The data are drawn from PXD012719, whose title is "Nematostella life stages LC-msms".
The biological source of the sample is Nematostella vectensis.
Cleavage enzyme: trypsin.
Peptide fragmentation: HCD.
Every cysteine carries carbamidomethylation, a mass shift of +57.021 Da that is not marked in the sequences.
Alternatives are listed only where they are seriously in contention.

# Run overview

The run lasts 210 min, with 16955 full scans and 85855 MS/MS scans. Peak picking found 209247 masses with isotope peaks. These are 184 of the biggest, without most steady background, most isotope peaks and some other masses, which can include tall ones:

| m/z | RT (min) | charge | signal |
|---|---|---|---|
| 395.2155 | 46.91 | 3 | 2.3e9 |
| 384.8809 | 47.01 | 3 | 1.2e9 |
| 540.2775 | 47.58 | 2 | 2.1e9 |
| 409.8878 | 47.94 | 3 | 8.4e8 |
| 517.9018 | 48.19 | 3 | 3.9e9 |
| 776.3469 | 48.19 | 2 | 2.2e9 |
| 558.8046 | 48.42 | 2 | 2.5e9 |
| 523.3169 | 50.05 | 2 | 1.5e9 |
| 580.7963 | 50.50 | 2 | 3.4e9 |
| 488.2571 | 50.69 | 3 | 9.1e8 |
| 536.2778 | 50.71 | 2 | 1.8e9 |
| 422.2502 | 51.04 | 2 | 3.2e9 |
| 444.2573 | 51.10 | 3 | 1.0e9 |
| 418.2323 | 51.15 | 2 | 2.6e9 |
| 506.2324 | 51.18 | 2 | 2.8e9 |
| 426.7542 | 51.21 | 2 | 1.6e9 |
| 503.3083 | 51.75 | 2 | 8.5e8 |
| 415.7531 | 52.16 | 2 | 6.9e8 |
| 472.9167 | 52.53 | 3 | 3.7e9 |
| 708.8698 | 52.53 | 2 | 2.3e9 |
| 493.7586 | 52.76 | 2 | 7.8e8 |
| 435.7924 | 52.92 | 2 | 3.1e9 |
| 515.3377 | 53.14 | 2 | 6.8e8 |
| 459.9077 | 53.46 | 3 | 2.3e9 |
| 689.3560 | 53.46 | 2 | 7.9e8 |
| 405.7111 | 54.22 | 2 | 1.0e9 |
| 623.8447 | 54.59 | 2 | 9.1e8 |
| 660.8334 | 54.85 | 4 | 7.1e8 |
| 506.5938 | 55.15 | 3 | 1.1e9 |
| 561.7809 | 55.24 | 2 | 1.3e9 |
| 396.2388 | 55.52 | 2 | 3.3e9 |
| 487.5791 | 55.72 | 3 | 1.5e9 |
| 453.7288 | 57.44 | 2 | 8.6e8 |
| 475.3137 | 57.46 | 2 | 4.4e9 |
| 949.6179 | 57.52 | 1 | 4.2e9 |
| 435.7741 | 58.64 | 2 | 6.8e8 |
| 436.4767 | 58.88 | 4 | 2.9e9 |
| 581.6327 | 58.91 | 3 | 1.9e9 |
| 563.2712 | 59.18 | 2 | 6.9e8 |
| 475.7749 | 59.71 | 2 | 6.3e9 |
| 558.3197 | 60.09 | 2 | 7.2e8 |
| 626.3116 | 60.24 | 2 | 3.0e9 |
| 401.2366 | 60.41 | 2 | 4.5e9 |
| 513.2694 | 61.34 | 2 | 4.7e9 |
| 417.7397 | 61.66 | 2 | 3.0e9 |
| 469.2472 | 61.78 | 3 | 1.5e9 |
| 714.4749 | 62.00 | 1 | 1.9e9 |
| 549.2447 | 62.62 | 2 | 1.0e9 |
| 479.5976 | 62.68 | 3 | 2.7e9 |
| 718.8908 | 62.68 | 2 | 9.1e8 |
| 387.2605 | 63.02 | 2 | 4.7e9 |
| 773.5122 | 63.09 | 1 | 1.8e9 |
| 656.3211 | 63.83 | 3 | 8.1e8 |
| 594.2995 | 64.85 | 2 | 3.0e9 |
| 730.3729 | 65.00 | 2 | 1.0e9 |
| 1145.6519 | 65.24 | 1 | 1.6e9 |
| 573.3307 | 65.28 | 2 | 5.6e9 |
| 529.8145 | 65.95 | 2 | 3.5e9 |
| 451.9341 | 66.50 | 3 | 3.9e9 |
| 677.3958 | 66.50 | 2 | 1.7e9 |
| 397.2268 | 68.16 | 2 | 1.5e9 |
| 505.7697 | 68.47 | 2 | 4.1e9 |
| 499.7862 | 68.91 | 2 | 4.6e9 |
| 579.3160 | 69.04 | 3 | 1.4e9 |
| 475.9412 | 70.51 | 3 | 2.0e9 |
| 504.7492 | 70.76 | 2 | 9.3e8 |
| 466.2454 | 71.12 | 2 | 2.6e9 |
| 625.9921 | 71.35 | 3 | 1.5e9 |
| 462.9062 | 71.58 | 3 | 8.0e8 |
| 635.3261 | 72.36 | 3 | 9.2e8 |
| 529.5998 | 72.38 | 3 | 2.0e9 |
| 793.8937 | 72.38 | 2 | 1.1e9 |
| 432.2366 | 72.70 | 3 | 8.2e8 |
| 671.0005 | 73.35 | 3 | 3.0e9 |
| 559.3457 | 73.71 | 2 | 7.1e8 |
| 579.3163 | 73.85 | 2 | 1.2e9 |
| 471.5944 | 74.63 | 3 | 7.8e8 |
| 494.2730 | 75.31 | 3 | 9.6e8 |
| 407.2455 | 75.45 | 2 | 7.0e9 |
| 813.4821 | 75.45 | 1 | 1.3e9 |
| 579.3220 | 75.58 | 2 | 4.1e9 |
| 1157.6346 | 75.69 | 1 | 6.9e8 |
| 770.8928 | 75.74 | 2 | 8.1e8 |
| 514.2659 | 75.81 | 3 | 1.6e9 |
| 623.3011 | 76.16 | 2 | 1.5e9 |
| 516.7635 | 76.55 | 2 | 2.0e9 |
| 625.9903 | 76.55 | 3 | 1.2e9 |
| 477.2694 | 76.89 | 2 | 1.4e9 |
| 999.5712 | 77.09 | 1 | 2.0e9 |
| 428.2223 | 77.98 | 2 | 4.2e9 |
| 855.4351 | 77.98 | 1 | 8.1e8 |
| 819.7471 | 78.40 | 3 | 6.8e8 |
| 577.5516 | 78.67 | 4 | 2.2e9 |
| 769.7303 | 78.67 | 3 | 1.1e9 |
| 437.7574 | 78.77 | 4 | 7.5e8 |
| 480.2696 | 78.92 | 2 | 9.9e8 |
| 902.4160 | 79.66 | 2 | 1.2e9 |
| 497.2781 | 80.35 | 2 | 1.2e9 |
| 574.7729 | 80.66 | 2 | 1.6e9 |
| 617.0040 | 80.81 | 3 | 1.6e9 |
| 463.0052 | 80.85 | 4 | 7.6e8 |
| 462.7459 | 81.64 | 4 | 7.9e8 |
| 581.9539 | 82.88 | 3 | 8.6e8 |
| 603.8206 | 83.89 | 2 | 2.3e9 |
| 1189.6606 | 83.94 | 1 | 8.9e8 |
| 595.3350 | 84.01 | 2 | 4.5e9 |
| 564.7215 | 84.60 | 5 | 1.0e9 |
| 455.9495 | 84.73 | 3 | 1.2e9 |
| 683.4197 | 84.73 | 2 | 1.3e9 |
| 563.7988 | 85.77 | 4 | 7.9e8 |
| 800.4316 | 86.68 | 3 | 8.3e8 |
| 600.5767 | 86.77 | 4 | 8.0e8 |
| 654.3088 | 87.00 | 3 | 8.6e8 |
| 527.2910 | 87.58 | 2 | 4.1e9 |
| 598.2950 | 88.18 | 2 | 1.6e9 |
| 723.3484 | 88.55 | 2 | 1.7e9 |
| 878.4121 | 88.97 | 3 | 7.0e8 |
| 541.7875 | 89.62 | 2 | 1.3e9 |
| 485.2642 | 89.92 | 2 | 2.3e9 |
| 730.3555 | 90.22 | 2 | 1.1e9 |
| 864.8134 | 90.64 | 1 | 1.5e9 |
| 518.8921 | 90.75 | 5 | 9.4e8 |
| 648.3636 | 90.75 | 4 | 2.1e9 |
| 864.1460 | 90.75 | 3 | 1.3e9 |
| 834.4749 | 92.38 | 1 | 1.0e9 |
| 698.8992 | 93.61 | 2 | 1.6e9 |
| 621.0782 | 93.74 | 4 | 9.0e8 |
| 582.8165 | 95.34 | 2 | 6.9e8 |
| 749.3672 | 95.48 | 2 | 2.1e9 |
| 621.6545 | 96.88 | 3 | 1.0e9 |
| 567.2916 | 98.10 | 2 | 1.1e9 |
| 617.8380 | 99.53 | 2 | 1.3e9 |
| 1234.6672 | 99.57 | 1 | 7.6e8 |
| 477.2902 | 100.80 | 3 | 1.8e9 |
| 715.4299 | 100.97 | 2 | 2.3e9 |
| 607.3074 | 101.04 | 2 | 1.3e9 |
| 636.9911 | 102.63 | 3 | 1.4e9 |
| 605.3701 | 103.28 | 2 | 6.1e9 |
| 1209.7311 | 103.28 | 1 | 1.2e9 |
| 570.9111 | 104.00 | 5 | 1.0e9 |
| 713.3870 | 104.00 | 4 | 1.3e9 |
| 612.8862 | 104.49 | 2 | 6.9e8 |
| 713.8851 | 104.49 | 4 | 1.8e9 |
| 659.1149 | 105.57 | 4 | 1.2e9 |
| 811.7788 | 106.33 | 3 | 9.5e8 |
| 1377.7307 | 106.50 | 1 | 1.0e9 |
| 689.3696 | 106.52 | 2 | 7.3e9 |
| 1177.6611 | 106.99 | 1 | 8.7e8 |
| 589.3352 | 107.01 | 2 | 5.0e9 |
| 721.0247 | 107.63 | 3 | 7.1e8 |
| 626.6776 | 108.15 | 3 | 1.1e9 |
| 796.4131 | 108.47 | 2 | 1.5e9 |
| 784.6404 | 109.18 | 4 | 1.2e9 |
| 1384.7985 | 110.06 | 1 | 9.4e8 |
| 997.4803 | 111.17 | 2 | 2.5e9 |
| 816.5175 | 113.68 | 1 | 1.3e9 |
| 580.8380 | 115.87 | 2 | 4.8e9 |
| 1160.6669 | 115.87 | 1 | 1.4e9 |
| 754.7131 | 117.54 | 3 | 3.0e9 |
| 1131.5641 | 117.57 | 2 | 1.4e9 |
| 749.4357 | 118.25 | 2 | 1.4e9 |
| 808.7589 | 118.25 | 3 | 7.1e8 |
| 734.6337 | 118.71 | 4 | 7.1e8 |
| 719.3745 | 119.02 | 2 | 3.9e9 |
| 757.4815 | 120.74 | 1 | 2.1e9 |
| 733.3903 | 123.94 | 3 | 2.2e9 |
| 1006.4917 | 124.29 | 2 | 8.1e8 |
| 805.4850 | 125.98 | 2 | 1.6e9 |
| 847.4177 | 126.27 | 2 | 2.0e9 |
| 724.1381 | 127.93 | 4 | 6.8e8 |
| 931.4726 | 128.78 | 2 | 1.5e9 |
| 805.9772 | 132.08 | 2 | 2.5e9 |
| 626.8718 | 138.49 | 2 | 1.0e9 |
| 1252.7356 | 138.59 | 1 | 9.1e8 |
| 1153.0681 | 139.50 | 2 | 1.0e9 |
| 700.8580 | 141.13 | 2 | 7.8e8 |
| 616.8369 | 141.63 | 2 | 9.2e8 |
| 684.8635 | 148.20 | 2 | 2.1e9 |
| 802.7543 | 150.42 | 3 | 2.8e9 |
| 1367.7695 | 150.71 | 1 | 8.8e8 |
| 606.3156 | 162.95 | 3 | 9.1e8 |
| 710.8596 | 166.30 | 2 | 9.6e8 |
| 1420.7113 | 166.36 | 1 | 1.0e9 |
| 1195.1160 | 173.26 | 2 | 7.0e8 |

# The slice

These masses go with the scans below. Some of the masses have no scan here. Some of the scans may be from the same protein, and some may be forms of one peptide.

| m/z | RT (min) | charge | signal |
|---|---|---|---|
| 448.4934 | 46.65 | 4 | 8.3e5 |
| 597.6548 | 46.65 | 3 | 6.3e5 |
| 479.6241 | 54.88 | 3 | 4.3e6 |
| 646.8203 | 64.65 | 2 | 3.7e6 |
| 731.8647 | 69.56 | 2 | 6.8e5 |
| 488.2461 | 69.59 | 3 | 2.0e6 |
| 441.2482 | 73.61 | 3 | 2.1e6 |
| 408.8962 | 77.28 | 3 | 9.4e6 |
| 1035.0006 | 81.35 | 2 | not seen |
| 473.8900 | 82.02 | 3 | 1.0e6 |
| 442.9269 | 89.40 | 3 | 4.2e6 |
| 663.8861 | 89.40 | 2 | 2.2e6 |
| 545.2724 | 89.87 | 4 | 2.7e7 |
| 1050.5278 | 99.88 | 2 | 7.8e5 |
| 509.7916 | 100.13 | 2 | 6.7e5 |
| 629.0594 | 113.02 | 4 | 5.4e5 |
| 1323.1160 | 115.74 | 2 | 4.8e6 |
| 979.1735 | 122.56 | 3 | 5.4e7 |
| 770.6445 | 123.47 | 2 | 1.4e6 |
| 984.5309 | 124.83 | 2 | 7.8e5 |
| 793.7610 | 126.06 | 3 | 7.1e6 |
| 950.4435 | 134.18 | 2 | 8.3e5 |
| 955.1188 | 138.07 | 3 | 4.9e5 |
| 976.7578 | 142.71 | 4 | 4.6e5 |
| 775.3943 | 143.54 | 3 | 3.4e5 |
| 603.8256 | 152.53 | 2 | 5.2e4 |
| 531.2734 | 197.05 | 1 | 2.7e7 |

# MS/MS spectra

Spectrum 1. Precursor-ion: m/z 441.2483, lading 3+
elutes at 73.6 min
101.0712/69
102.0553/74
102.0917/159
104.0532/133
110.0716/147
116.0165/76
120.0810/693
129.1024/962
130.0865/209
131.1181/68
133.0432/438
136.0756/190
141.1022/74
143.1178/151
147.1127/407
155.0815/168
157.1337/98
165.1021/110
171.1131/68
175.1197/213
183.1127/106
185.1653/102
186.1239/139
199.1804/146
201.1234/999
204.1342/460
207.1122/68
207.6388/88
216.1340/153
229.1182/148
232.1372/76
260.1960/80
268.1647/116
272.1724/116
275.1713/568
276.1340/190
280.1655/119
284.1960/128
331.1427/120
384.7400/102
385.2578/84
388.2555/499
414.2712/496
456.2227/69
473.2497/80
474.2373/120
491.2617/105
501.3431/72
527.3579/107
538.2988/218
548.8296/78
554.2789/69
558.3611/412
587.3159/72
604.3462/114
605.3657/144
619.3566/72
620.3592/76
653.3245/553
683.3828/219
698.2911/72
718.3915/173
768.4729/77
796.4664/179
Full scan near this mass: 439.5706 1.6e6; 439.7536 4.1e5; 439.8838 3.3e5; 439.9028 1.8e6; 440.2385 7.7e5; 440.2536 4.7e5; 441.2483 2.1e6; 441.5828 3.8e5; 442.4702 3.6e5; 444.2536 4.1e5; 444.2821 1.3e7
Possible peptides:
1. SKFQLCGIIAGK, confident, 99%
Assigned peaks: [(101.0712, "immonium Q"), (120.0810, "immonium F"), (129.1024, "y1-H2O"), (130.0865, "y1-NH3"), (133.0432, "immonium C(cam)"), (147.1127, "y1"), (186.1239, "y2-H2O"), (204.1342, "y2"), (216.1340, "b2"), (275.1713, "y3"), (284.1960, "internal GII"), (331.1427, "internal LCG"), (388.2555, "y4"), (473.2497, "b4-H2O"), (474.2373, "b4-NH3"), (491.2617, "b4"), (501.3431, "y5"), (558.3611, "y6"), (587.3159, "b5-NH3"), (604.3462, "b5"), (718.3915, "y7")]

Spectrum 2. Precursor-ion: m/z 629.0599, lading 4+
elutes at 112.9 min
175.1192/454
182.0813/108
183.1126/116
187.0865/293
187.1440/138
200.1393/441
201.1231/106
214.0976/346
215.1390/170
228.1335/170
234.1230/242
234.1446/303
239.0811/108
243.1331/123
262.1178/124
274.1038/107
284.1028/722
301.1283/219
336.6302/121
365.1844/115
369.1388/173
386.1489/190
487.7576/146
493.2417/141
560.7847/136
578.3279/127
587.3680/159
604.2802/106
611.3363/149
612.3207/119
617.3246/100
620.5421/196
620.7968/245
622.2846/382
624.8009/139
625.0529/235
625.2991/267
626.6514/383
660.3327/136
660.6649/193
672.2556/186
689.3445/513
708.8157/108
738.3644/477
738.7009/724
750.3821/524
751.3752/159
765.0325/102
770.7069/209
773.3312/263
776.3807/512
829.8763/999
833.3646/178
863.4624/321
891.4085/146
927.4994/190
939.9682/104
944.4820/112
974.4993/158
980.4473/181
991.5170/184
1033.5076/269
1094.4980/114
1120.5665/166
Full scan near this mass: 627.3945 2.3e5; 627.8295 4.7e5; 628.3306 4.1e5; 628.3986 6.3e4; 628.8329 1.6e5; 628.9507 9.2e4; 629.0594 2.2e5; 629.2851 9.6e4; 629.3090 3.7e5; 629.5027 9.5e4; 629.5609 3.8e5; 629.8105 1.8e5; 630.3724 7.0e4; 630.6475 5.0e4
Possible peptides:
1. WNFSTPRDEFIEQLKEQMSK, confident, 99%
Assigned peaks: [(215.1390, "internal IE-CO"), (234.1230, "internal NF-CO"), (234.1446, "y2"), (243.1331, "internal IE"), (262.1178, "internal NF"), (284.1028, "b2-NH3"), (301.1283, "b2"), (365.1844, "y3"), (493.2417, "y4"), (560.7847, "y9++"), (604.2802, "y5-H2O"), (617.3246, "y10++"), (622.2846, "y5"), (624.8009, "parent-NH3++++"), (625.0529, "parent-NH3++++ M+1"), (625.2991, "parent-NH3++++ M+2"), (626.6514, "y15+++"), (660.3327, "y16+++"), (660.6649, "y16+++ M+1"), (689.3445, "y17+++"), (738.3644, "y18+++"), (738.7009, "y18+++ M+1"), (750.3821, "y6"), (776.3807, "y19+++"), (863.4624, "y7"), (974.4993, "y8-NH3"), (991.5170, "y8"), (1033.5076, "y17++"), (1120.5665, "y9")]

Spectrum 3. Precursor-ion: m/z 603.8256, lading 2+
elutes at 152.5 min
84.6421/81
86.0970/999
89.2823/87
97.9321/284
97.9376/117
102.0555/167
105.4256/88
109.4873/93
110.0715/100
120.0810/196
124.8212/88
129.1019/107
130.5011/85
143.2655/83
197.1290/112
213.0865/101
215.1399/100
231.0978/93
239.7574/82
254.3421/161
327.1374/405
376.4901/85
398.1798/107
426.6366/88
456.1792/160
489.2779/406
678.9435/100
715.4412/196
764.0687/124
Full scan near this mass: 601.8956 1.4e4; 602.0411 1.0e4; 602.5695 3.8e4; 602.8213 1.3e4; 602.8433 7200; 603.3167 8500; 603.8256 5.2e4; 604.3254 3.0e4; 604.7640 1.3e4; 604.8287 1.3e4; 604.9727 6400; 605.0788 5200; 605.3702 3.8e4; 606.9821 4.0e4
Possible peptides:
1. TLQEFVQSVR, unlikely, 35%
Assigned peaks: [(86.0970, "immonium L/I"), (102.0555, "immonium E"), (120.0810, "immonium F"), (197.1290, "b2-H2O"), (215.1399, "b2"), (489.2779, "y4")]

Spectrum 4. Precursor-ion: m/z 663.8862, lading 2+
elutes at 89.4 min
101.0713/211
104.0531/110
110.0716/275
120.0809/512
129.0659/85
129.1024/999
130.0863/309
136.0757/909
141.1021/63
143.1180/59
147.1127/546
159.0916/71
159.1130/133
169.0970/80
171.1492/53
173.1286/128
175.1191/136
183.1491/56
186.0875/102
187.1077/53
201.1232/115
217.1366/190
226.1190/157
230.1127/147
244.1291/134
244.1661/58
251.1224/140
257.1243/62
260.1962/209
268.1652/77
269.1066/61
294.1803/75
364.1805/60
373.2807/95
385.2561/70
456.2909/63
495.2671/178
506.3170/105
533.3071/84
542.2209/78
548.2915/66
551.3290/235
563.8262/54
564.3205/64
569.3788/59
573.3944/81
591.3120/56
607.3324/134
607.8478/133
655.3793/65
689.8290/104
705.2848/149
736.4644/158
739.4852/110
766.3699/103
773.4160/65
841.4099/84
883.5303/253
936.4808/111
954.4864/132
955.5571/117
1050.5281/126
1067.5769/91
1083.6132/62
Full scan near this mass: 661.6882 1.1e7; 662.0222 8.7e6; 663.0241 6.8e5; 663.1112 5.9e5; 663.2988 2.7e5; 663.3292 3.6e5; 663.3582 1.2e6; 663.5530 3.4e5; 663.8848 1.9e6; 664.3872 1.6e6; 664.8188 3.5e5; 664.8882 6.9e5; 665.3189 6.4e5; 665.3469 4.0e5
Possible peptides:
1. LSDKFYSILIK, confident, 99%
Assigned peaks: [(120.0809, "immonium F"), (129.1024, "y1-H2O"), (130.0863, "y1-NH3"), (136.0757, "immonium Y"), (147.1127, "y1"), (173.1286, "a2"), (201.1232, "b2"), (244.1291, "internal DK"), (260.1962, "y2"), (373.2807, "y3"), (506.3170, "y8++"), (563.8262, "y9++"), (573.3944, "y5"), (591.3120, "b5"), (655.3793, "parent-NH3++"), (736.4644, "y6"), (841.4099, "b7"), (883.5303, "y7"), (936.4808, "b8-H2O"), (954.4864, "b8"), (1067.5769, "b9")]

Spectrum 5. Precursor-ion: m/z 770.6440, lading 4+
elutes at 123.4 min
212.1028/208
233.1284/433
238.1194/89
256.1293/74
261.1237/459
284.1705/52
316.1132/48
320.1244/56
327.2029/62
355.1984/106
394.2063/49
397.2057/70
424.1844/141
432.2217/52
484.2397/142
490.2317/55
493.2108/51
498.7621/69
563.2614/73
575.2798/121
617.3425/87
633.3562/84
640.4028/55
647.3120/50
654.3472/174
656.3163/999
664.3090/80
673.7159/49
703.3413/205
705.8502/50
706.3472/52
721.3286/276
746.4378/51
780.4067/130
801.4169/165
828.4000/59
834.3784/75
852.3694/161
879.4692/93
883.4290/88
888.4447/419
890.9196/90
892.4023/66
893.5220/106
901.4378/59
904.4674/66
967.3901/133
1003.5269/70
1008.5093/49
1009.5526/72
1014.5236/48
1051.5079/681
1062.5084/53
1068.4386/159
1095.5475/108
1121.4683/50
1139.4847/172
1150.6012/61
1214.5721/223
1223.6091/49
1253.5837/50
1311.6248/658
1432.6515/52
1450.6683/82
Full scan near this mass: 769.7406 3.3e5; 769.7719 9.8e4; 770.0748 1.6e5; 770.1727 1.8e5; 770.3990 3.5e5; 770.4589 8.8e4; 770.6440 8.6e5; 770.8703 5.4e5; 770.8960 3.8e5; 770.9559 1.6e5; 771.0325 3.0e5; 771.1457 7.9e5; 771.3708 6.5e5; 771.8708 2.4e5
Possible peptides:
1. LKGIDILGCTNLIEDAEQSEVYGYLHK with an M+1 precursor, probable, 85%
Assigned peaks: [(284.1705, "y2"), (617.3425, "y5"), (640.4028, "b6"), (703.3413, "y12-H2O++"), (780.4067, "y6"), (834.3784, "y14++"), (879.4692, "y7"), (890.9196, "y15++"), (1008.5093, "y8"), (1095.5475, "y9"), (1223.6091, "y10")]

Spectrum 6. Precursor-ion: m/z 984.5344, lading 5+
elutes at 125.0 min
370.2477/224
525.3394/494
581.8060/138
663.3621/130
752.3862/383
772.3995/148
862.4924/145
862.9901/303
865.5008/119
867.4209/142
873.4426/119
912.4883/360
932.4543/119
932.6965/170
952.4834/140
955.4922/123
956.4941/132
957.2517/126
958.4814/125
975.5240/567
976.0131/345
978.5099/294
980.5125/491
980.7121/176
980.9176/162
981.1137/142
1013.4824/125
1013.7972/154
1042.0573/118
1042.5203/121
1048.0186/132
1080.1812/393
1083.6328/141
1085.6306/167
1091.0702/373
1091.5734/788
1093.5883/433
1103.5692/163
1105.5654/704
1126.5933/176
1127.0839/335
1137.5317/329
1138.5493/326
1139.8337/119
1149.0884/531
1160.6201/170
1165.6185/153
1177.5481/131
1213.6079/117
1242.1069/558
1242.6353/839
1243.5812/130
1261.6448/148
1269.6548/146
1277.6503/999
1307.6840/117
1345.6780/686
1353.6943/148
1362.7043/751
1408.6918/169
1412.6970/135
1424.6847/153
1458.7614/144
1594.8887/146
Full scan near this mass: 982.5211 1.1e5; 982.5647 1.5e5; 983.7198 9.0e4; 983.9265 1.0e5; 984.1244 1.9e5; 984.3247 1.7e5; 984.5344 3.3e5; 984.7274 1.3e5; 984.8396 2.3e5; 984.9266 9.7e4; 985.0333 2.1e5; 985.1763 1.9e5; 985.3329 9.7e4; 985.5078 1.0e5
Possible peptides: not identified

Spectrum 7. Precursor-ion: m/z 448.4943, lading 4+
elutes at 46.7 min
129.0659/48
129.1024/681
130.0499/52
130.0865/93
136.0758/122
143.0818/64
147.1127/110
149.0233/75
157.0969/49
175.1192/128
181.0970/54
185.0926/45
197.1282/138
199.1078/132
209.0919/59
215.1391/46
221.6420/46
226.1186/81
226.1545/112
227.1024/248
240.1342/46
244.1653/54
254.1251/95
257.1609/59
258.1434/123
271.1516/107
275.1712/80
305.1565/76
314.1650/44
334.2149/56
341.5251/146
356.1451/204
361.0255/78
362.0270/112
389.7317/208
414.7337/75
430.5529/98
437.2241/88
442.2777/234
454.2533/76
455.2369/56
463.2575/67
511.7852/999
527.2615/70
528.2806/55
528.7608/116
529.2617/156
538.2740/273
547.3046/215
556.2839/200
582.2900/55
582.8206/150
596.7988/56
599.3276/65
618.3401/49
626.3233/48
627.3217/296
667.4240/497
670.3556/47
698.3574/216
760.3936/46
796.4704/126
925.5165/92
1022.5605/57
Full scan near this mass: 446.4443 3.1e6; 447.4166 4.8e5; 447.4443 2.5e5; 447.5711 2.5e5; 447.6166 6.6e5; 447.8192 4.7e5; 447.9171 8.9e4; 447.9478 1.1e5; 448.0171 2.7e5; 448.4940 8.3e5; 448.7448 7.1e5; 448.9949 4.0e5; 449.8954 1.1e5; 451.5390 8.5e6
Possible peptides:
1. NRPSTAAAPEEPKPVAR, confident, 99%
Assigned peaks: [(143.0818, "internal AA"), (157.0969, "internal PS-CO"), (175.1192, "y1"), (185.0926, "internal PS"), (197.1282, "internal PV"), (199.1078, "internal PE-CO"), (209.0919, "internal PE-H2O"), (221.6420, "y4++"), (226.1545, "internal PK"), (227.1024, "internal PE"), (240.1342, "internal AAP"), (254.1251, "b2-NH3"), (271.1516, "b2"), (305.1565, "b6-H2O++"), (314.1650, "b6++"), (334.2149, "y6++"), (341.5251, "y9+++"), (356.1451, "internal PEE"), (389.7317, "y7-H2O++"), (437.2241, "b4-H2O"), (442.2777, "y4"), (454.2533, "y8-H2O++"), (455.2369, "b4"), (463.2575, "y8++"), (511.7852, "y9++"), (538.2740, "b5-H2O"), (547.3046, "y10++"), (556.2839, "b5"), (582.8206, "y11++"), (599.3276, "a6"), (618.3401, "y12++"), (627.3217, "b6"), (667.4240, "y6"), (698.3574, "b7"), (796.4704, "y7"), (925.5165, "y8"), (1022.5605, "y9")]

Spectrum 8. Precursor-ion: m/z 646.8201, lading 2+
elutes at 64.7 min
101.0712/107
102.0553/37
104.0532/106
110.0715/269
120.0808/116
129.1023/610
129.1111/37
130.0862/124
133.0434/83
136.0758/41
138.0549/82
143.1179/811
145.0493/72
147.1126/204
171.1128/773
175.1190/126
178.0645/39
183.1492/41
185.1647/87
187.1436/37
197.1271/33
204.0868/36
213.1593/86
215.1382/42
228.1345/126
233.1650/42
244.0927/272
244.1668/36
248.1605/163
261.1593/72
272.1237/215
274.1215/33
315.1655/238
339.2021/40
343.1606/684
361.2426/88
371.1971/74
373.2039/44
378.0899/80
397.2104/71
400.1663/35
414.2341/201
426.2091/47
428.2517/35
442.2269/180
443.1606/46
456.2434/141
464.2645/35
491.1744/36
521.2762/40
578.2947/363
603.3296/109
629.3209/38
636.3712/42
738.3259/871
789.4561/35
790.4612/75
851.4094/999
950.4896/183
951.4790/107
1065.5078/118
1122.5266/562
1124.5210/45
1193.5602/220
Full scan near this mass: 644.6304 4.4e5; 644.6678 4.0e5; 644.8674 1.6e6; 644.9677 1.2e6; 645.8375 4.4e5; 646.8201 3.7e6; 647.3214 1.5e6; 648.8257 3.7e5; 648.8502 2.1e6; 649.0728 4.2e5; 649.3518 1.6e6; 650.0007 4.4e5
Possible peptides:
1. VAGDVICGCITK, confident, 99%
Assigned peaks: [(129.1023, "y1-H2O"), (130.0862, "y1-NH3"), (133.0434, "immonium C(cam)"), (143.1179, "a2"), (147.1126, "y1"), (171.1128, "b2"), (185.1647, "internal VI-CO"), (187.1436, "internal IT-CO"), (197.1271, "internal IT-H2O"), (213.1593, "internal VI"), (215.1382, "internal IT"), (228.1345, "b3"), (244.0927, "internal AGD"), (248.1605, "y2"), (272.1237, "internal GDV"), (274.1215, "internal IC"), (315.1655, "a4"), (343.1606, "b4"), (361.2426, "y3"), (378.0899, "internal CGC"), (414.2341, "a5"), (426.2091, "y7++"), (442.2269, "b5"), (491.1744, "internal ICGC"), (521.2762, "y4"), (578.2947, "y5"), (738.3259, "y6"), (851.4094, "y7"), (950.4896, "y8"), (1065.5078, "y9"), (1122.5266, "y10"), (1193.5602, "y11")]

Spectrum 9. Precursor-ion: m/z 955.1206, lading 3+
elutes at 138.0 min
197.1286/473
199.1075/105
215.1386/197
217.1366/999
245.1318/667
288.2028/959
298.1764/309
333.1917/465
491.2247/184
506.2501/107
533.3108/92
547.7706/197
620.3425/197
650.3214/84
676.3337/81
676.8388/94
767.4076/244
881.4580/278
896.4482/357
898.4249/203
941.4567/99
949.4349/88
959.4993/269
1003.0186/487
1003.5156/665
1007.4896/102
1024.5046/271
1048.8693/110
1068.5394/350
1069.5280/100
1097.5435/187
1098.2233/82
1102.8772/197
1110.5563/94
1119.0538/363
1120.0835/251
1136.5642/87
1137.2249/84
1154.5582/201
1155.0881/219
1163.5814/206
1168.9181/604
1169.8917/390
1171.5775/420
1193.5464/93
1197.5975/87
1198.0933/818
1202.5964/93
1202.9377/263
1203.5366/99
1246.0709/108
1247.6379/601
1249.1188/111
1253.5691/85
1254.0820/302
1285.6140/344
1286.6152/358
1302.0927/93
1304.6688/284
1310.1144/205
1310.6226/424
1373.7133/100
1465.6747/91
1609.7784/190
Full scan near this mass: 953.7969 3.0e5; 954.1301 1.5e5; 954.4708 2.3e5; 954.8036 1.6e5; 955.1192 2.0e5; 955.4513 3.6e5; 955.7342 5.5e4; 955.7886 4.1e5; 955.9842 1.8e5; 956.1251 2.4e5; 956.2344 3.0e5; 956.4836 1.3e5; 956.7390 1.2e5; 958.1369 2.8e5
Possible peptides:
1. LMIGMFDRDNNGTINFQEFSSLWK, confident, 99%
Assigned peaks: [(217.1366, "a2"), (245.1318, "b2"), (333.1917, "y2"), (533.3108, "y4"), (620.3425, "y5"), (767.4076, "y6"), (896.4482, "y7"), (941.4567, "y16-H2O++"), (949.4349, "parent-NH3+++"), (1007.4896, "y8-NH3"), (1024.5046, "y8"), (1154.5582, "y9-NH3"), (1171.5775, "y9"), (1193.5464, "b10"), (1253.5691, "y21++"), (1285.6140, "y10"), (1286.6152, "y10 M+1"), (1310.1144, "y22++"), (1310.6226, "y22++ M+1"), (1465.6747, "b13")]

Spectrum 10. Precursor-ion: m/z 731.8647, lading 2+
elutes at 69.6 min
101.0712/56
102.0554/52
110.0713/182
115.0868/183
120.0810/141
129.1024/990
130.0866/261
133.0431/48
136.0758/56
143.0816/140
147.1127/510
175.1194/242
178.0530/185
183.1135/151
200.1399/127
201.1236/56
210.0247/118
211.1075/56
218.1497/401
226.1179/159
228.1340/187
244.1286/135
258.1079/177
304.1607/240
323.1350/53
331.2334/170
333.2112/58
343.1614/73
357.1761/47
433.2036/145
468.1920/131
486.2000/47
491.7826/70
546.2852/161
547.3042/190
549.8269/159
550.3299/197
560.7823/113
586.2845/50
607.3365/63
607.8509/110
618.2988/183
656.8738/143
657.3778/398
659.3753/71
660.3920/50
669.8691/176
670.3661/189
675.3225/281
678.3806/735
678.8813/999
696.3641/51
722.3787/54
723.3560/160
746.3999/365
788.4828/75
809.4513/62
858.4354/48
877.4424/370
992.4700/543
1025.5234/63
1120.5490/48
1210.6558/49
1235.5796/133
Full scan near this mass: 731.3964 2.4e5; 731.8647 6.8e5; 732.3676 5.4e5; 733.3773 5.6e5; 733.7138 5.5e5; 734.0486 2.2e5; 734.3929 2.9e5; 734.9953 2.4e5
Possible peptides:
1. LNDKDMSLLEER, confident, 99%
Assigned peaks: [(102.0554, "immonium E"), (175.1194, "y1"), (200.1399, "a2"), (211.1075, "b2-NH3"), (228.1340, "b2"), (304.1607, "y2"), (343.1614, "b3"), (433.2036, "y3"), (546.2852, "y4"), (560.7823, "y9++"), (586.2845, "b5"), (618.2988, "y10++"), (659.3753, "y5"), (675.3225, "y11++"), (723.3560, "parent-NH3++"), (746.3999, "y6"), (877.4424, "y7"), (992.4700, "y8"), (1120.5490, "y9"), (1235.5796, "y10")]

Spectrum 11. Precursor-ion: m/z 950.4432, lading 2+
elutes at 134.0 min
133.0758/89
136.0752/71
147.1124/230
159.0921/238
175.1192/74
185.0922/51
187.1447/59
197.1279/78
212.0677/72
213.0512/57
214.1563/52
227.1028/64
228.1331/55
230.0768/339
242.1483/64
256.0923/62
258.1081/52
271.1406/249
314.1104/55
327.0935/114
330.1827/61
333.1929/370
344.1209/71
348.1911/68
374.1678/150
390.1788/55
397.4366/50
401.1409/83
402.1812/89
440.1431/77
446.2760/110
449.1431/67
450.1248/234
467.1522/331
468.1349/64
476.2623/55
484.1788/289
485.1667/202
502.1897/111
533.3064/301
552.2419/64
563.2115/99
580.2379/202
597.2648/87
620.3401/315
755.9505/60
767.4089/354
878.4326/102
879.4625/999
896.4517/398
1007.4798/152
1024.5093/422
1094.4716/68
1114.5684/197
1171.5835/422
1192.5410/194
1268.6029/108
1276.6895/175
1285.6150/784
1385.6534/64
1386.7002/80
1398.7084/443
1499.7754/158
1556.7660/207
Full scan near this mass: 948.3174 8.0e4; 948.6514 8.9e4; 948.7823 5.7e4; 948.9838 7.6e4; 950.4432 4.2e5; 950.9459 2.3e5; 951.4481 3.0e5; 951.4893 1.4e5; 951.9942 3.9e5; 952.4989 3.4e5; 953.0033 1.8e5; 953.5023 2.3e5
Relative to scan 9, the neutral mass is about 963.47 Da lighter. The peaks in common include that scan's y2, y4, y5, y6, y7, y8, y9 and y10. Moved by the same mass: that scan's b10 to 230.0768 (b2 here).
Possible peptides:
1. DNNGTINFQEFSSLWK, confident, 99%
Assigned peaks: [(147.1124, "y1"), (159.0921, "immonium W"), (212.0677, "b2-H2O"), (213.0512, "b2-NH3"), (228.1331, "internal IN"), (230.0768, "b2"), (258.1081, "internal QE"), (327.0935, "b3-NH3"), (333.1929, "y2"), (344.1209, "b3"), (390.1788, "internal NFQ"), (401.1409, "b4"), (446.2760, "y3"), (484.1788, "b5-H2O"), (485.1667, "b5-NH3"), (502.1897, "b5"), (533.3064, "y4"), (552.2419, "internal FQEF"), (597.2648, "b6-H2O"), (620.3401, "y5"), (767.4089, "y6"), (878.4326, "y7-H2O"), (896.4517, "y7"), (1007.4798, "y8-NH3"), (1024.5093, "y8"), (1171.5835, "y9"), (1268.6029, "y10-NH3"), (1285.6150, "y10"), (1398.7084, "y11"), (1499.7754, "y12"), (1556.7660, "y13")]

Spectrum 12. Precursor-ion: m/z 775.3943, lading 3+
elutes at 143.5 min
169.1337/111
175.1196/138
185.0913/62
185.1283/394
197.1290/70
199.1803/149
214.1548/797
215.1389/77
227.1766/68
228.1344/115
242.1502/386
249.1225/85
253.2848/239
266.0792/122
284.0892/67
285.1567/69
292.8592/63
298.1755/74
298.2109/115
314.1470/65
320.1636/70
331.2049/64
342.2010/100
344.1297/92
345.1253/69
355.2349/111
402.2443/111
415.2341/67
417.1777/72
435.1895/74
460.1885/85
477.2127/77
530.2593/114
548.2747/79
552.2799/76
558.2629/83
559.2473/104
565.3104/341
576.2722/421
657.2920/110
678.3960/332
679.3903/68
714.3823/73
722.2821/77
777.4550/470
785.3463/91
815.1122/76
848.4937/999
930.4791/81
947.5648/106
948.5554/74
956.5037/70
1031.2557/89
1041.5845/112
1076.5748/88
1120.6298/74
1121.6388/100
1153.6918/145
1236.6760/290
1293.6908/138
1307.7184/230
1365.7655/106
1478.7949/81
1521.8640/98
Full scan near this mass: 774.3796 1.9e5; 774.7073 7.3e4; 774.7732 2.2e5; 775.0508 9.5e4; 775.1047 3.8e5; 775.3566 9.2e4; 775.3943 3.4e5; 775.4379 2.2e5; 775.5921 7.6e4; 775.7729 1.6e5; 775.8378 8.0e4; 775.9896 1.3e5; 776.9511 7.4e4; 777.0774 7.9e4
Possible peptides: unknown

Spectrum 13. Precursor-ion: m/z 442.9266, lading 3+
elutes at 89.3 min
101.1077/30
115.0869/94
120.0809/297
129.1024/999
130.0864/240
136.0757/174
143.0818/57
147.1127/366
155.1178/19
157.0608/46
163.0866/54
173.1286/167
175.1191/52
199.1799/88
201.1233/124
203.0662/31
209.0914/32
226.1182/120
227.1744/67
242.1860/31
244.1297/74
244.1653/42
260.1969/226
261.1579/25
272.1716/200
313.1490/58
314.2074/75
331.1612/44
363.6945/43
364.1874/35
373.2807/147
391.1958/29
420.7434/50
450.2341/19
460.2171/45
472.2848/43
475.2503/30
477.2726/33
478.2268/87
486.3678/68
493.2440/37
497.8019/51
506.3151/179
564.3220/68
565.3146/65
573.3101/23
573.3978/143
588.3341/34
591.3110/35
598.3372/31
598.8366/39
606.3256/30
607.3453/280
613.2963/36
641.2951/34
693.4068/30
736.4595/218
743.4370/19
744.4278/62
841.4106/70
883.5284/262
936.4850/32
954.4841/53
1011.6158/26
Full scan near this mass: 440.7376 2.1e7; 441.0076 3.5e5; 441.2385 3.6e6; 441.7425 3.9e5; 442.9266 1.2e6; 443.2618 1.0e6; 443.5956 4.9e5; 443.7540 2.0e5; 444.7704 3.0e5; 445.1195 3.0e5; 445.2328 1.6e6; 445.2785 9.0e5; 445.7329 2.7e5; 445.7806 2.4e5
The same neutral mass as scan 4, at another charge and at about the same time. The peaks in common include scan 4's b8, y1, y2, y3, y5, y6, y7 and y8++.
Possible peptides:
1. LSDKFYSILIK, confident, 99%
Assigned peaks: [(101.1077, "immonium K"), (120.0809, "immonium F"), (129.1024, "y1-H2O"), (130.0864, "y1-NH3"), (136.0757, "immonium Y"), (147.1127, "y1"), (173.1286, "a2"), (199.1799, "internal IL-CO"), (201.1233, "b2"), (203.0662, "internal SD"), (227.1744, "internal IL"), (242.1860, "y2-H2O"), (244.1297, "internal DK"), (260.1969, "y2"), (313.1490, "internal SDK-H2O"), (314.2074, "internal SIL"), (331.1612, "internal SDK"), (364.1874, "internal YSI"), (373.2807, "y3"), (391.1958, "internal DKF"), (477.2726, "internal YSIL"), (478.2268, "internal SDKF"), (486.3678, "y4"), (497.8019, "y8-NH3++"), (506.3151, "y8++"), (573.3978, "y5"), (591.3110, "b5"), (598.3372, "y10-H2O++"), (598.8366, "y10-NH3++"), (607.3453, "y10++"), (736.4595, "y6"), (841.4106, "b7"), (883.5284, "y7"), (936.4850, "b8-H2O"), (954.4841, "b8"), (1011.6158, "y8")]

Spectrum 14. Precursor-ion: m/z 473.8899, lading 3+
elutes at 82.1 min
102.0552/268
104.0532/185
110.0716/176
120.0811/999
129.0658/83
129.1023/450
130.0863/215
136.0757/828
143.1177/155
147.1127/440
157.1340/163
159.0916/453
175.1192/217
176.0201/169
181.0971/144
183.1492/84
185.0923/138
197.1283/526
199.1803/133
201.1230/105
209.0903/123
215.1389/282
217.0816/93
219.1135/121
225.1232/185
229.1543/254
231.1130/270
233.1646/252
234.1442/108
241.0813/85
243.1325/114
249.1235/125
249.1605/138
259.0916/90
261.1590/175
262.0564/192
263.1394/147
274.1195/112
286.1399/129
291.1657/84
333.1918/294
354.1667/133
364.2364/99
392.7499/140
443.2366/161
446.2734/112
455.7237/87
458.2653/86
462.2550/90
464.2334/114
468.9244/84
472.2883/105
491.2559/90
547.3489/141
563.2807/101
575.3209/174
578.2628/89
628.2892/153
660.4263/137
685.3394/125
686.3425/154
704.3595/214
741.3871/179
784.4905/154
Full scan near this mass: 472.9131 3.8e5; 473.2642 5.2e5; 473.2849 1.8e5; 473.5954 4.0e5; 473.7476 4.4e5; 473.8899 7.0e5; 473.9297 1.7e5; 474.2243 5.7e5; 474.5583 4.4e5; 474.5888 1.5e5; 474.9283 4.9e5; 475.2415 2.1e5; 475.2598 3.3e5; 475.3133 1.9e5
Possible peptides:
1. EFTDWLEAHGSK, probable, 90%
Assigned peaks: [(102.0552, "a1"), (110.0716, "immonium H"), (120.0811, "immonium F"), (129.1023, "y1-H2O"), (130.0863, "y1-NH3"), (147.1127, "y1"), (159.0916, "immonium W"), (234.1442, "y2"), (249.1235, "a2"), (291.1657, "y3"), (455.7237, "y8-NH3++"), (464.2334, "y8++"), (741.3871, "y7")]

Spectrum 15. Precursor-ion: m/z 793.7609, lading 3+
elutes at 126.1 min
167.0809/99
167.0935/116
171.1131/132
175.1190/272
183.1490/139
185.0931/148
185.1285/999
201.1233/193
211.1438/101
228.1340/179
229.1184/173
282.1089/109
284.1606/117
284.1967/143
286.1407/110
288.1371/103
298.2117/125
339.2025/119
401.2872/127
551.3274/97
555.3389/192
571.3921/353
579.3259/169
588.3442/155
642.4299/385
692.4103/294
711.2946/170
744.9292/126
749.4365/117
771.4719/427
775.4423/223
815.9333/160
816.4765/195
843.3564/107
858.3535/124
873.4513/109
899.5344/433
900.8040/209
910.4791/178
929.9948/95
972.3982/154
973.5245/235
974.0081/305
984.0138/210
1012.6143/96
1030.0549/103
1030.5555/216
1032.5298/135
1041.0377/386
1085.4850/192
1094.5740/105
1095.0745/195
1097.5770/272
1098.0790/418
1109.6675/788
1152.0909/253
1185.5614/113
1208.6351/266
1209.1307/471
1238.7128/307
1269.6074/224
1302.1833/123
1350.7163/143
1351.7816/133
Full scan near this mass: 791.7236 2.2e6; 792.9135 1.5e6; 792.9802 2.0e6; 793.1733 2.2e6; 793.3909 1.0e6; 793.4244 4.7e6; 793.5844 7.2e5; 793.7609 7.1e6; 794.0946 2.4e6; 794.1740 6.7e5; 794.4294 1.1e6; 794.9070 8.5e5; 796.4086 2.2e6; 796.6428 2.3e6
Possible peptides: no confident match

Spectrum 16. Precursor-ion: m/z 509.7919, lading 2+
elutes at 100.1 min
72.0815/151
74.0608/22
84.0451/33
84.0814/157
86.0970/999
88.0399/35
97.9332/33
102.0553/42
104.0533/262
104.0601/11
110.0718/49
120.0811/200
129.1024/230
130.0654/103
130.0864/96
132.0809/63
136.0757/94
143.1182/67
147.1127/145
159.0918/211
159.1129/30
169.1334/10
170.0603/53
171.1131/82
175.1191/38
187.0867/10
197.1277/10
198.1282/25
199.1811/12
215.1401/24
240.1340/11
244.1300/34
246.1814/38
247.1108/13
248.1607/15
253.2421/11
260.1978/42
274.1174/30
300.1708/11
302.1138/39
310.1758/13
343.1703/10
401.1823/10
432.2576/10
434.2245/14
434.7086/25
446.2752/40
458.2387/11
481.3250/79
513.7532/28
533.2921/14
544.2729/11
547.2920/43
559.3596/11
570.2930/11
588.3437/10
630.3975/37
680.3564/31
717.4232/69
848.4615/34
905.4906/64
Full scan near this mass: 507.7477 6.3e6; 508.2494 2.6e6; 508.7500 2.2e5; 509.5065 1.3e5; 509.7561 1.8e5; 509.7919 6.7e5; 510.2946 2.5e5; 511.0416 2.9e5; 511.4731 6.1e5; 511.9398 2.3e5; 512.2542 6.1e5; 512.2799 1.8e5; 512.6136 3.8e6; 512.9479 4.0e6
Possible peptides:
1. LGMSALWLK, confident, 99%
Assigned peaks: [(84.0814, "immonium K-NH3"), (86.0970, "immonium L/I"), (104.0533, "immonium M"), (129.1024, "y1-H2O"), (130.0864, "y1-NH3"), (143.1182, "a2"), (147.1127, "y1"), (159.0918, "immonium W"), (171.1131, "b2"), (260.1978, "y2"), (300.1708, "internal LW"), (446.2752, "y3"), (458.2387, "internal SALW"), (559.3596, "y4"), (630.3975, "y5"), (717.4232, "y6"), (848.4615, "y7"), (905.4906, "y8")]

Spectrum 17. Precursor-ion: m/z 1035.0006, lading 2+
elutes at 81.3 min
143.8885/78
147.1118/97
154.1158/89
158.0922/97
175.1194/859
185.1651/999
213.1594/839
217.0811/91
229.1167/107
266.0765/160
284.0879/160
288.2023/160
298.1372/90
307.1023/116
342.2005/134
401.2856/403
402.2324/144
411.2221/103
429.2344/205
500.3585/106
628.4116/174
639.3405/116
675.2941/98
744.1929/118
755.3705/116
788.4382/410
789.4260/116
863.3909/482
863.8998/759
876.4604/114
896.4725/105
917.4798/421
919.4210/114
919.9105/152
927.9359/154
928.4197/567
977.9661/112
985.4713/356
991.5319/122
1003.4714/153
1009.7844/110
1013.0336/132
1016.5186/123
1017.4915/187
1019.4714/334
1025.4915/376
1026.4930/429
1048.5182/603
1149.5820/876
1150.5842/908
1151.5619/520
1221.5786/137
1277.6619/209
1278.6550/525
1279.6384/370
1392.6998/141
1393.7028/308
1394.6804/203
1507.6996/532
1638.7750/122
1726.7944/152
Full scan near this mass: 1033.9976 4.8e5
Possible peptides:
1. LVESMDDKTMECQVLIR with an M+2 precursor, confident, 99%
Assigned peaks: [(158.0922, "y1-NH3"), (175.1194, "y1"), (185.1651, "a2"), (213.1594, "b2"), (217.0811, "internal ES"), (229.1167, "internal VE"), (288.2023, "y2"), (342.2005, "b3"), (401.2856, "y3"), (411.2221, "b4-H2O"), (429.2344, "b4"), (500.3585, "y4"), (628.4116, "y5"), (639.3405, "y10++"), (675.2941, "b6"), (788.4382, "y6"), (863.3909, "y14++"), (863.8998, "y14++ M+1"), (917.4798, "y7"), (919.4210, "y15-NH3++"), (927.9359, "y15++"), (1019.4714, "b9"), (1025.4915, "parent-NH3++"), (1048.5182, "y8"), (1149.5820, "y9"), (1150.5842, "y9 M+1"), (1277.6619, "y10"), (1278.6550, "y10 M+1"), (1392.6998, "y11"), (1393.7028, "y11 M+1"), (1507.6996, "y12"), (1638.7750, "y13")]

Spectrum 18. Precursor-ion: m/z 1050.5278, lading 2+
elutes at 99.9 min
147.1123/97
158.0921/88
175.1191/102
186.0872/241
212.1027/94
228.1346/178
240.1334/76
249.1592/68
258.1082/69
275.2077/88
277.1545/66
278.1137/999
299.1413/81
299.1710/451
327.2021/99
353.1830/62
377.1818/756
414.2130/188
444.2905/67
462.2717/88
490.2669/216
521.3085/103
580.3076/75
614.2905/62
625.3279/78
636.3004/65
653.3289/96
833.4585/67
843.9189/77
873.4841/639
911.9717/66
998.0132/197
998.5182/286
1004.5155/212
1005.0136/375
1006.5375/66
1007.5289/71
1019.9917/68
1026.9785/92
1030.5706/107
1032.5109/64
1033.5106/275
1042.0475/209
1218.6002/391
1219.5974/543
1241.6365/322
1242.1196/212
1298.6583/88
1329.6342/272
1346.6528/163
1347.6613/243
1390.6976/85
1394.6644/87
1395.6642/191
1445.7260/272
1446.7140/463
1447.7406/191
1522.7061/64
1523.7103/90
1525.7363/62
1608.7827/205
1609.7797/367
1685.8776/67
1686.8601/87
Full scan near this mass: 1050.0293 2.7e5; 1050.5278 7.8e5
Possible peptides:
1. YNVLYVQGQCPGPTGGFLK with an M+2 precursor, confident, 99%
Assigned peaks: [(147.1123, "y1"), (278.1137, "b2"), (327.2021, "internal NVL"), (353.1830, "internal PGPT"), (377.1818, "b3"), (462.2717, "a4"), (490.2669, "b4"), (521.3085, "y5"), (636.3004, "b5-NH3"), (653.3289, "b5"), (873.4841, "y9"), (1033.5106, "y10"), (1218.6002, "y12"), (1219.5974, "y12 M+1"), (1329.6342, "y13-NH3"), (1346.6528, "y13"), (1347.6613, "y13 M+1"), (1445.7260, "y14"), (1608.7827, "y15"), (1609.7797, "y15 M+1")]

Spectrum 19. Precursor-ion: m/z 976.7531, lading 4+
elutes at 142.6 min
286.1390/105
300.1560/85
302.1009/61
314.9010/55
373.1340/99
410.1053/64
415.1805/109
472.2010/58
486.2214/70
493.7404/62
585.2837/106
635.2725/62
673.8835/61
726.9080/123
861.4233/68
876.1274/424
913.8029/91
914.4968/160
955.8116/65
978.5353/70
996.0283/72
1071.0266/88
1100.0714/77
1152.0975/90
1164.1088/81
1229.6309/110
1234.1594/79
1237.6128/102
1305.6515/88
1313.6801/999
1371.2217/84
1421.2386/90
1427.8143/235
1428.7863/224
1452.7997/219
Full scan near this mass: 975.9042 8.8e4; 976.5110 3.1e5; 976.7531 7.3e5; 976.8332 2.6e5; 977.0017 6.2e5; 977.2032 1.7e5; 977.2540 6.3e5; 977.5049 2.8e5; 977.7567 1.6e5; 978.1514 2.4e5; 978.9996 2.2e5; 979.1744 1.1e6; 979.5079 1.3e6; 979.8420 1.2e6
Possible peptides:
1. DAIDAVYLTTTLPAMQEDLLAALDNKNPSIKEETAK with an M+1 precursor, probable, 90%
Assigned peaks: [(286.1390, "internal DAV"), (300.1560, "b3"), (373.1340, "internal QED"), (415.1805, "b4"), (486.2214, "b5"), (585.2837, "b6"), (861.4233, "b8"), (876.1274, "y24+++"), (913.8029, "y25+++"), (1100.0714, "y20++"), (1164.1088, "y21++"), (1229.6309, "y22++"), (1313.6801, "y24++")]

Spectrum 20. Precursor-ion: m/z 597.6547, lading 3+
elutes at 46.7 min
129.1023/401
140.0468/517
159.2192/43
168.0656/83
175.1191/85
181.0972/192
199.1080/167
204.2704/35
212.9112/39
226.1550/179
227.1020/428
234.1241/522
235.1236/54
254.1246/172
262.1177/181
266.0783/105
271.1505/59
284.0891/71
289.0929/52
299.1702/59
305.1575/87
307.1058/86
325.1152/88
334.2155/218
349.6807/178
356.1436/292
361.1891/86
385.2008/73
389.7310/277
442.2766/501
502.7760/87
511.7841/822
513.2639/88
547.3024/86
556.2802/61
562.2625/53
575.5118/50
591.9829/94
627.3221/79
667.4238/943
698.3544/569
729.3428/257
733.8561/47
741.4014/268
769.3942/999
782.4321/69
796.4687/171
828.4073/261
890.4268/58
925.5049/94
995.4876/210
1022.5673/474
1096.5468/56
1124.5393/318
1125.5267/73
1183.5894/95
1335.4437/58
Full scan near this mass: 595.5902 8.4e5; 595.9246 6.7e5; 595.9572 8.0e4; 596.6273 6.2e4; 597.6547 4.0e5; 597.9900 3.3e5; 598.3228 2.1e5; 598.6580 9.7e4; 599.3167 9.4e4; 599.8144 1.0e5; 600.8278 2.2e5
The same neutral mass as scan 7, in a different charge state and at about the same time. Recurring here: scan 7's y4, y6, y6++, y7, y8, y9, y9++ and y10++.
Possible peptides:
1. NRPSTAAAPEEPKPVAR, confident, 99%
Assigned peaks: [(175.1191, "y1"), (199.1080, "internal PE-CO"), (226.1550, "internal PK"), (227.1020, "internal PE"), (254.1246, "b2-NH3"), (271.1505, "b2"), (305.1575, "b6-H2O++"), (334.2155, "y6++"), (349.6807, "b7++"), (356.1436, "internal PEE"), (385.2008, "b8++"), (389.7310, "y7-H2O++"), (442.2766, "y4"), (502.7760, "y9-H2O++"), (511.7841, "y9++"), (547.3024, "y10++"), (556.2802, "b5"), (591.9829, "parent-NH3+++"), (627.3221, "b6"), (667.4238, "y6"), (698.3544, "b7"), (741.4014, "a8"), (769.3942, "b8"), (796.4687, "y7"), (925.5049, "y8"), (995.4876, "b10"), (1022.5673, "y9"), (1124.5393, "b11")]

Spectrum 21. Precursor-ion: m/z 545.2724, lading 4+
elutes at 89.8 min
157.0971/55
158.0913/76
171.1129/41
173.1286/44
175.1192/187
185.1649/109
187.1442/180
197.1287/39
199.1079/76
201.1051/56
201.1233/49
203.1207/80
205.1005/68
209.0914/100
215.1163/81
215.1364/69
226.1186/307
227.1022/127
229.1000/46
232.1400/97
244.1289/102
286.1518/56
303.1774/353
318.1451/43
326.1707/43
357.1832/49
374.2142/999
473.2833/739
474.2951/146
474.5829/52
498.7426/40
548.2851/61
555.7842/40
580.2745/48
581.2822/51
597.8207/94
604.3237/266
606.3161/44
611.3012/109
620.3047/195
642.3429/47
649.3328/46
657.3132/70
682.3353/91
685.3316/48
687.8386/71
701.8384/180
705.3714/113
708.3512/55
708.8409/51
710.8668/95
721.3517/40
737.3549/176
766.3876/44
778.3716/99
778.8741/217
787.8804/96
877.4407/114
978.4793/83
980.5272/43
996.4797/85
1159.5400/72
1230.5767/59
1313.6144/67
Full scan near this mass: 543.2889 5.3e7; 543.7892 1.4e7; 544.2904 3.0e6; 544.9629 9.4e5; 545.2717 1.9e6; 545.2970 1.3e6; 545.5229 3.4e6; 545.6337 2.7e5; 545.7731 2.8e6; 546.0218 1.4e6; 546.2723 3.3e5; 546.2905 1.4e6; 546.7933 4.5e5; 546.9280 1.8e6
Possible peptides:
1. DKPMLSSHLTEYATMVAAGR, likely, 75%
Assigned peaks: [(158.0913, "y1-NH3"), (171.1129, "internal VA"), (173.1286, "internal LS-CO"), (175.1192, "y1"), (201.1051, "internal PM-CO"), (201.1233, "internal LS"), (215.1163, "y2-NH3"), (226.1186, "b2-H2O"), (227.1022, "b2-NH3"), (229.1000, "internal PM"), (232.1400, "y2"), (244.1289, "b2"), (286.1518, "y3-NH3"), (303.1774, "y3"), (374.2142, "y4"), (473.2833, "y5"), (555.7842, "b10++"), (604.3237, "y6"), (611.3012, "b11-H2O++"), (620.3047, "b11++"), (701.8384, "b12++"), (705.3714, "y7"), (737.3549, "b13++"), (778.8741, "b14-H2O++"), (787.8804, "b14++")]

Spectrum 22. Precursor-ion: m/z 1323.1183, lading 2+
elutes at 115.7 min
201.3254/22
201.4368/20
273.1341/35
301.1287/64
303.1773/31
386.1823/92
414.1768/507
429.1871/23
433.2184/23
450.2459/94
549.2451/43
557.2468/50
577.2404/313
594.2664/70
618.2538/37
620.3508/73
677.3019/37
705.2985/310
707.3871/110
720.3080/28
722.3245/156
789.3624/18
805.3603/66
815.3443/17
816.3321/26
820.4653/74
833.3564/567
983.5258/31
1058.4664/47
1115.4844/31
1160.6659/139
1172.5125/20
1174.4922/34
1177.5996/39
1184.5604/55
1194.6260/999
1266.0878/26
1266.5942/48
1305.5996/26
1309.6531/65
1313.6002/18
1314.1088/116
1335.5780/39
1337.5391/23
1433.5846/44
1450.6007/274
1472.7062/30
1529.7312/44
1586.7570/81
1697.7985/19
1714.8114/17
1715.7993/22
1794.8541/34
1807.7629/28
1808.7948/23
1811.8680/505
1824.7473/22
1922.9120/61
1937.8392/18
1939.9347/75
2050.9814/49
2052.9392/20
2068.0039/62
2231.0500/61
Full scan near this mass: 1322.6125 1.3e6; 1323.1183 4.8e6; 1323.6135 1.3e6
Possible peptides:
1. (carb)-AYHYQQPQGGYDPNYLSGIFQR, probable, 90%
Assigned peaks: [(273.1341, "internal YH-CO"), (301.1287, "internal YH"), (303.1773, "y2"), (429.1871, "internal HYQ"), (433.2184, "y3-NH3"), (450.2459, "y3"), (557.2468, "internal HYQQ"), (618.2538, "internal PQGGYD"), (620.3508, "y5"), (707.3871, "y6"), (820.4653, "y7"), (983.5258, "y8"), (1177.5996, "y10-NH3"), (1184.5604, "y20++"), (1194.6260, "y10"), (1266.0878, "y21++"), (1266.5942, "y21++ M+1"), (1309.6531, "y11"), (1314.1088, "parent-H2O++"), (1433.5846, "b12-H2O"), (1472.7062, "y12"), (1529.7312, "y13"), (1586.7570, "y14"), (1697.7985, "y15-NH3"), (1714.8114, "y15"), (1794.8541, "y16-NH3"), (1811.8680, "y16"), (1922.9120, "y17-NH3"), (1939.9347, "y17"), (2068.0039, "y18"), (2231.0500, "y19")]

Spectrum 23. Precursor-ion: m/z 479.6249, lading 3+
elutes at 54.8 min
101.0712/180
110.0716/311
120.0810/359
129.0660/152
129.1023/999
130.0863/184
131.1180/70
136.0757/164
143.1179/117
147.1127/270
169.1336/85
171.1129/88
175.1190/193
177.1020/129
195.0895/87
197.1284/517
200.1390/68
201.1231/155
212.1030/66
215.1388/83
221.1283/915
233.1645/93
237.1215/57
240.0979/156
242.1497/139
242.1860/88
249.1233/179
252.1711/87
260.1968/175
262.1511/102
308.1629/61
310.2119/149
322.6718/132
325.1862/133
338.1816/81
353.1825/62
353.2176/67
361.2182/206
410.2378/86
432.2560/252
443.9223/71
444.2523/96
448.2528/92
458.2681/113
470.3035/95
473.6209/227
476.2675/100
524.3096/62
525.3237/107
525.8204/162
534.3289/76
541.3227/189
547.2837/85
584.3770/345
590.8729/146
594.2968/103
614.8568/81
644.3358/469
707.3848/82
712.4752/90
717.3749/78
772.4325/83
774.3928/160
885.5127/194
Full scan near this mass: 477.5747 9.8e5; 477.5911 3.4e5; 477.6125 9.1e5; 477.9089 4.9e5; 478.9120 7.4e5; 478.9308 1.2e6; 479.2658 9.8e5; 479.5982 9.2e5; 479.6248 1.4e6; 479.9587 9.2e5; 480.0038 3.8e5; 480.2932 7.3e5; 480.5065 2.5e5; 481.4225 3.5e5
Possible peptides:
1. QQLQNIKPVQLK, confident, 99%
Assigned peaks: [(101.0712, "a1"), (129.1023, "y1-H2O"), (130.0863, "y1-NH3"), (147.1127, "y1"), (240.0979, "b2-NH3"), (242.1860, "y2-H2O"), (260.1968, "y2"), (325.1862, "internal PVQ"), (353.1825, "b3-NH3"), (470.3035, "y8++"), (473.6209, "parent-H2O+++"), (525.8204, "y9-NH3++"), (534.3289, "y9++"), (584.3770, "y5"), (590.8729, "y10++"), (594.2968, "b5-H2O"), (707.3848, "b6-H2O"), (712.4752, "y6")]

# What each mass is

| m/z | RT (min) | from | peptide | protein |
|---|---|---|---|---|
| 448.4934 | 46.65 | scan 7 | NRPSTAAAPEEPKPVAR | TOG domain-containing protein (A7RZB8) |
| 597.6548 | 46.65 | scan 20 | NRPSTAAAPEEPKPVAR | TOG domain-containing protein (A7RZB8) |
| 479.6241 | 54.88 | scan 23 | QQLQNIKPVQLK | TOG domain-containing protein (A7RZB8) |
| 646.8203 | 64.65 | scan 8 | VAGDVICGCITK | TOG domain-containing protein (A7RZB8) |
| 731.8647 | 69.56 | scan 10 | LNDKDMSLLEER | TOG domain-containing protein (A7RZB8) |
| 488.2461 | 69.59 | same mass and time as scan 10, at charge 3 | LNDKDMSLLEER | TOG domain-containing protein (A7RZB8) |
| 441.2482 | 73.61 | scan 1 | SKFQLCGIIAGK | TOG domain-containing protein (A7RZB8) |
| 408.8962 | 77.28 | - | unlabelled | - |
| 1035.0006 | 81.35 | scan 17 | LVESMDDKTMECQVLIR with an M+2 precursor | TOG domain-containing protein (A7RZB8) |
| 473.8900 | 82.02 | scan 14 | EFTDWLEAHGSK | Rubisco LSMT substrate-binding domain-containing protein (A7SND2) |
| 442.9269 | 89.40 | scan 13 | LSDKFYSILIK | EF-hand domain-containing protein (A7RRG9) |
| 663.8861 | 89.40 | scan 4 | LSDKFYSILIK | EF-hand domain-containing protein (A7RRG9) |
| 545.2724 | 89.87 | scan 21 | DKPMLSSHLTEYATMVAAGR (uncertain) | - |
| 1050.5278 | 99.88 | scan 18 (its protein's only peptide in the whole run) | YNVLYVQGQCPGPTGGFLK with an M+2 precursor | Large ribosomal subunit protein uL3m (A7SQV4) (rests on one peptide) |
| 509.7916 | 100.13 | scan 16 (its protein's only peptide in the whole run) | LGMSALWLK | Large ribosomal subunit protein uL3m (A7SQV4) (rests on one peptide) |
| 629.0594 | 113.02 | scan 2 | WNFSTPRDEFIEQLKEQMSK | TOG domain-containing protein (A7RZB8) |
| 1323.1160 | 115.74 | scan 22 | (carb)-AYHYQQPQGGYDPNYLSGIFQR | EF-hand domain-containing protein (A7RRG9) |
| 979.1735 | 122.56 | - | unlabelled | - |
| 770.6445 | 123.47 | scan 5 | LKGIDILGCTNLIEDAEQSEVYGYLHK with an M+1 precursor | TOG domain-containing protein (A7RZB8) |
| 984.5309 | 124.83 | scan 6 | unlabelled | - |
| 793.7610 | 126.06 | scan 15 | unlabelled | - |
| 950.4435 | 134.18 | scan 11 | DNNGTINFQEFSSLWK | EF-hand domain-containing protein (A7RRG9) |
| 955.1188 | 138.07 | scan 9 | LMIGMFDRDNNGTINFQEFSSLWK | EF-hand domain-containing protein (A7RRG9) |
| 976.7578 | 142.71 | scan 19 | DAIDAVYLTTTLPAMQEDLLAALDNKNPSIKEETAK with an M+1 precursor | TOG domain-containing protein (A7RZB8) |
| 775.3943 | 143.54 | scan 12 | unlabelled | - |
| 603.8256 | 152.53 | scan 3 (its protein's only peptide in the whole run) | TLQEFVQSVR (only a guess) | DBF4-type domain-containing protein (A7SGR8), if the peptide is right (rests on one peptide) |
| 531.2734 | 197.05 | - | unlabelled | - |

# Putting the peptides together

- Scans 1, 2, 5, 7, 8, 10, 17, 19, 20 and 23: 9 peptides of TOG domain-containing protein (NEMVEDRAFT_v1g183698, A7RZB8). These scans cover residues 87-98, 202-213, 384-419, 603-619, 637-648, 1151-1170, 1377-1388, 1395-1411 and 1742-1768 of its 1987 residues.
- Scans 4, 9, 11, 13 and 22: 4 peptides of EF-hand domain-containing protein (NEMVEDRAFT_v1g236562, A7RRG9). These scans cover residues 2-23, 56-79 and 115-125 of its 181 residues.
- Scans 16 and 18: 2 peptides of Large ribosomal subunit protein uL3m (NEMVEDRAFT_v1g128033, A7SQV4). These scans cover residues 16-24 and 196-214 of its 264 residues.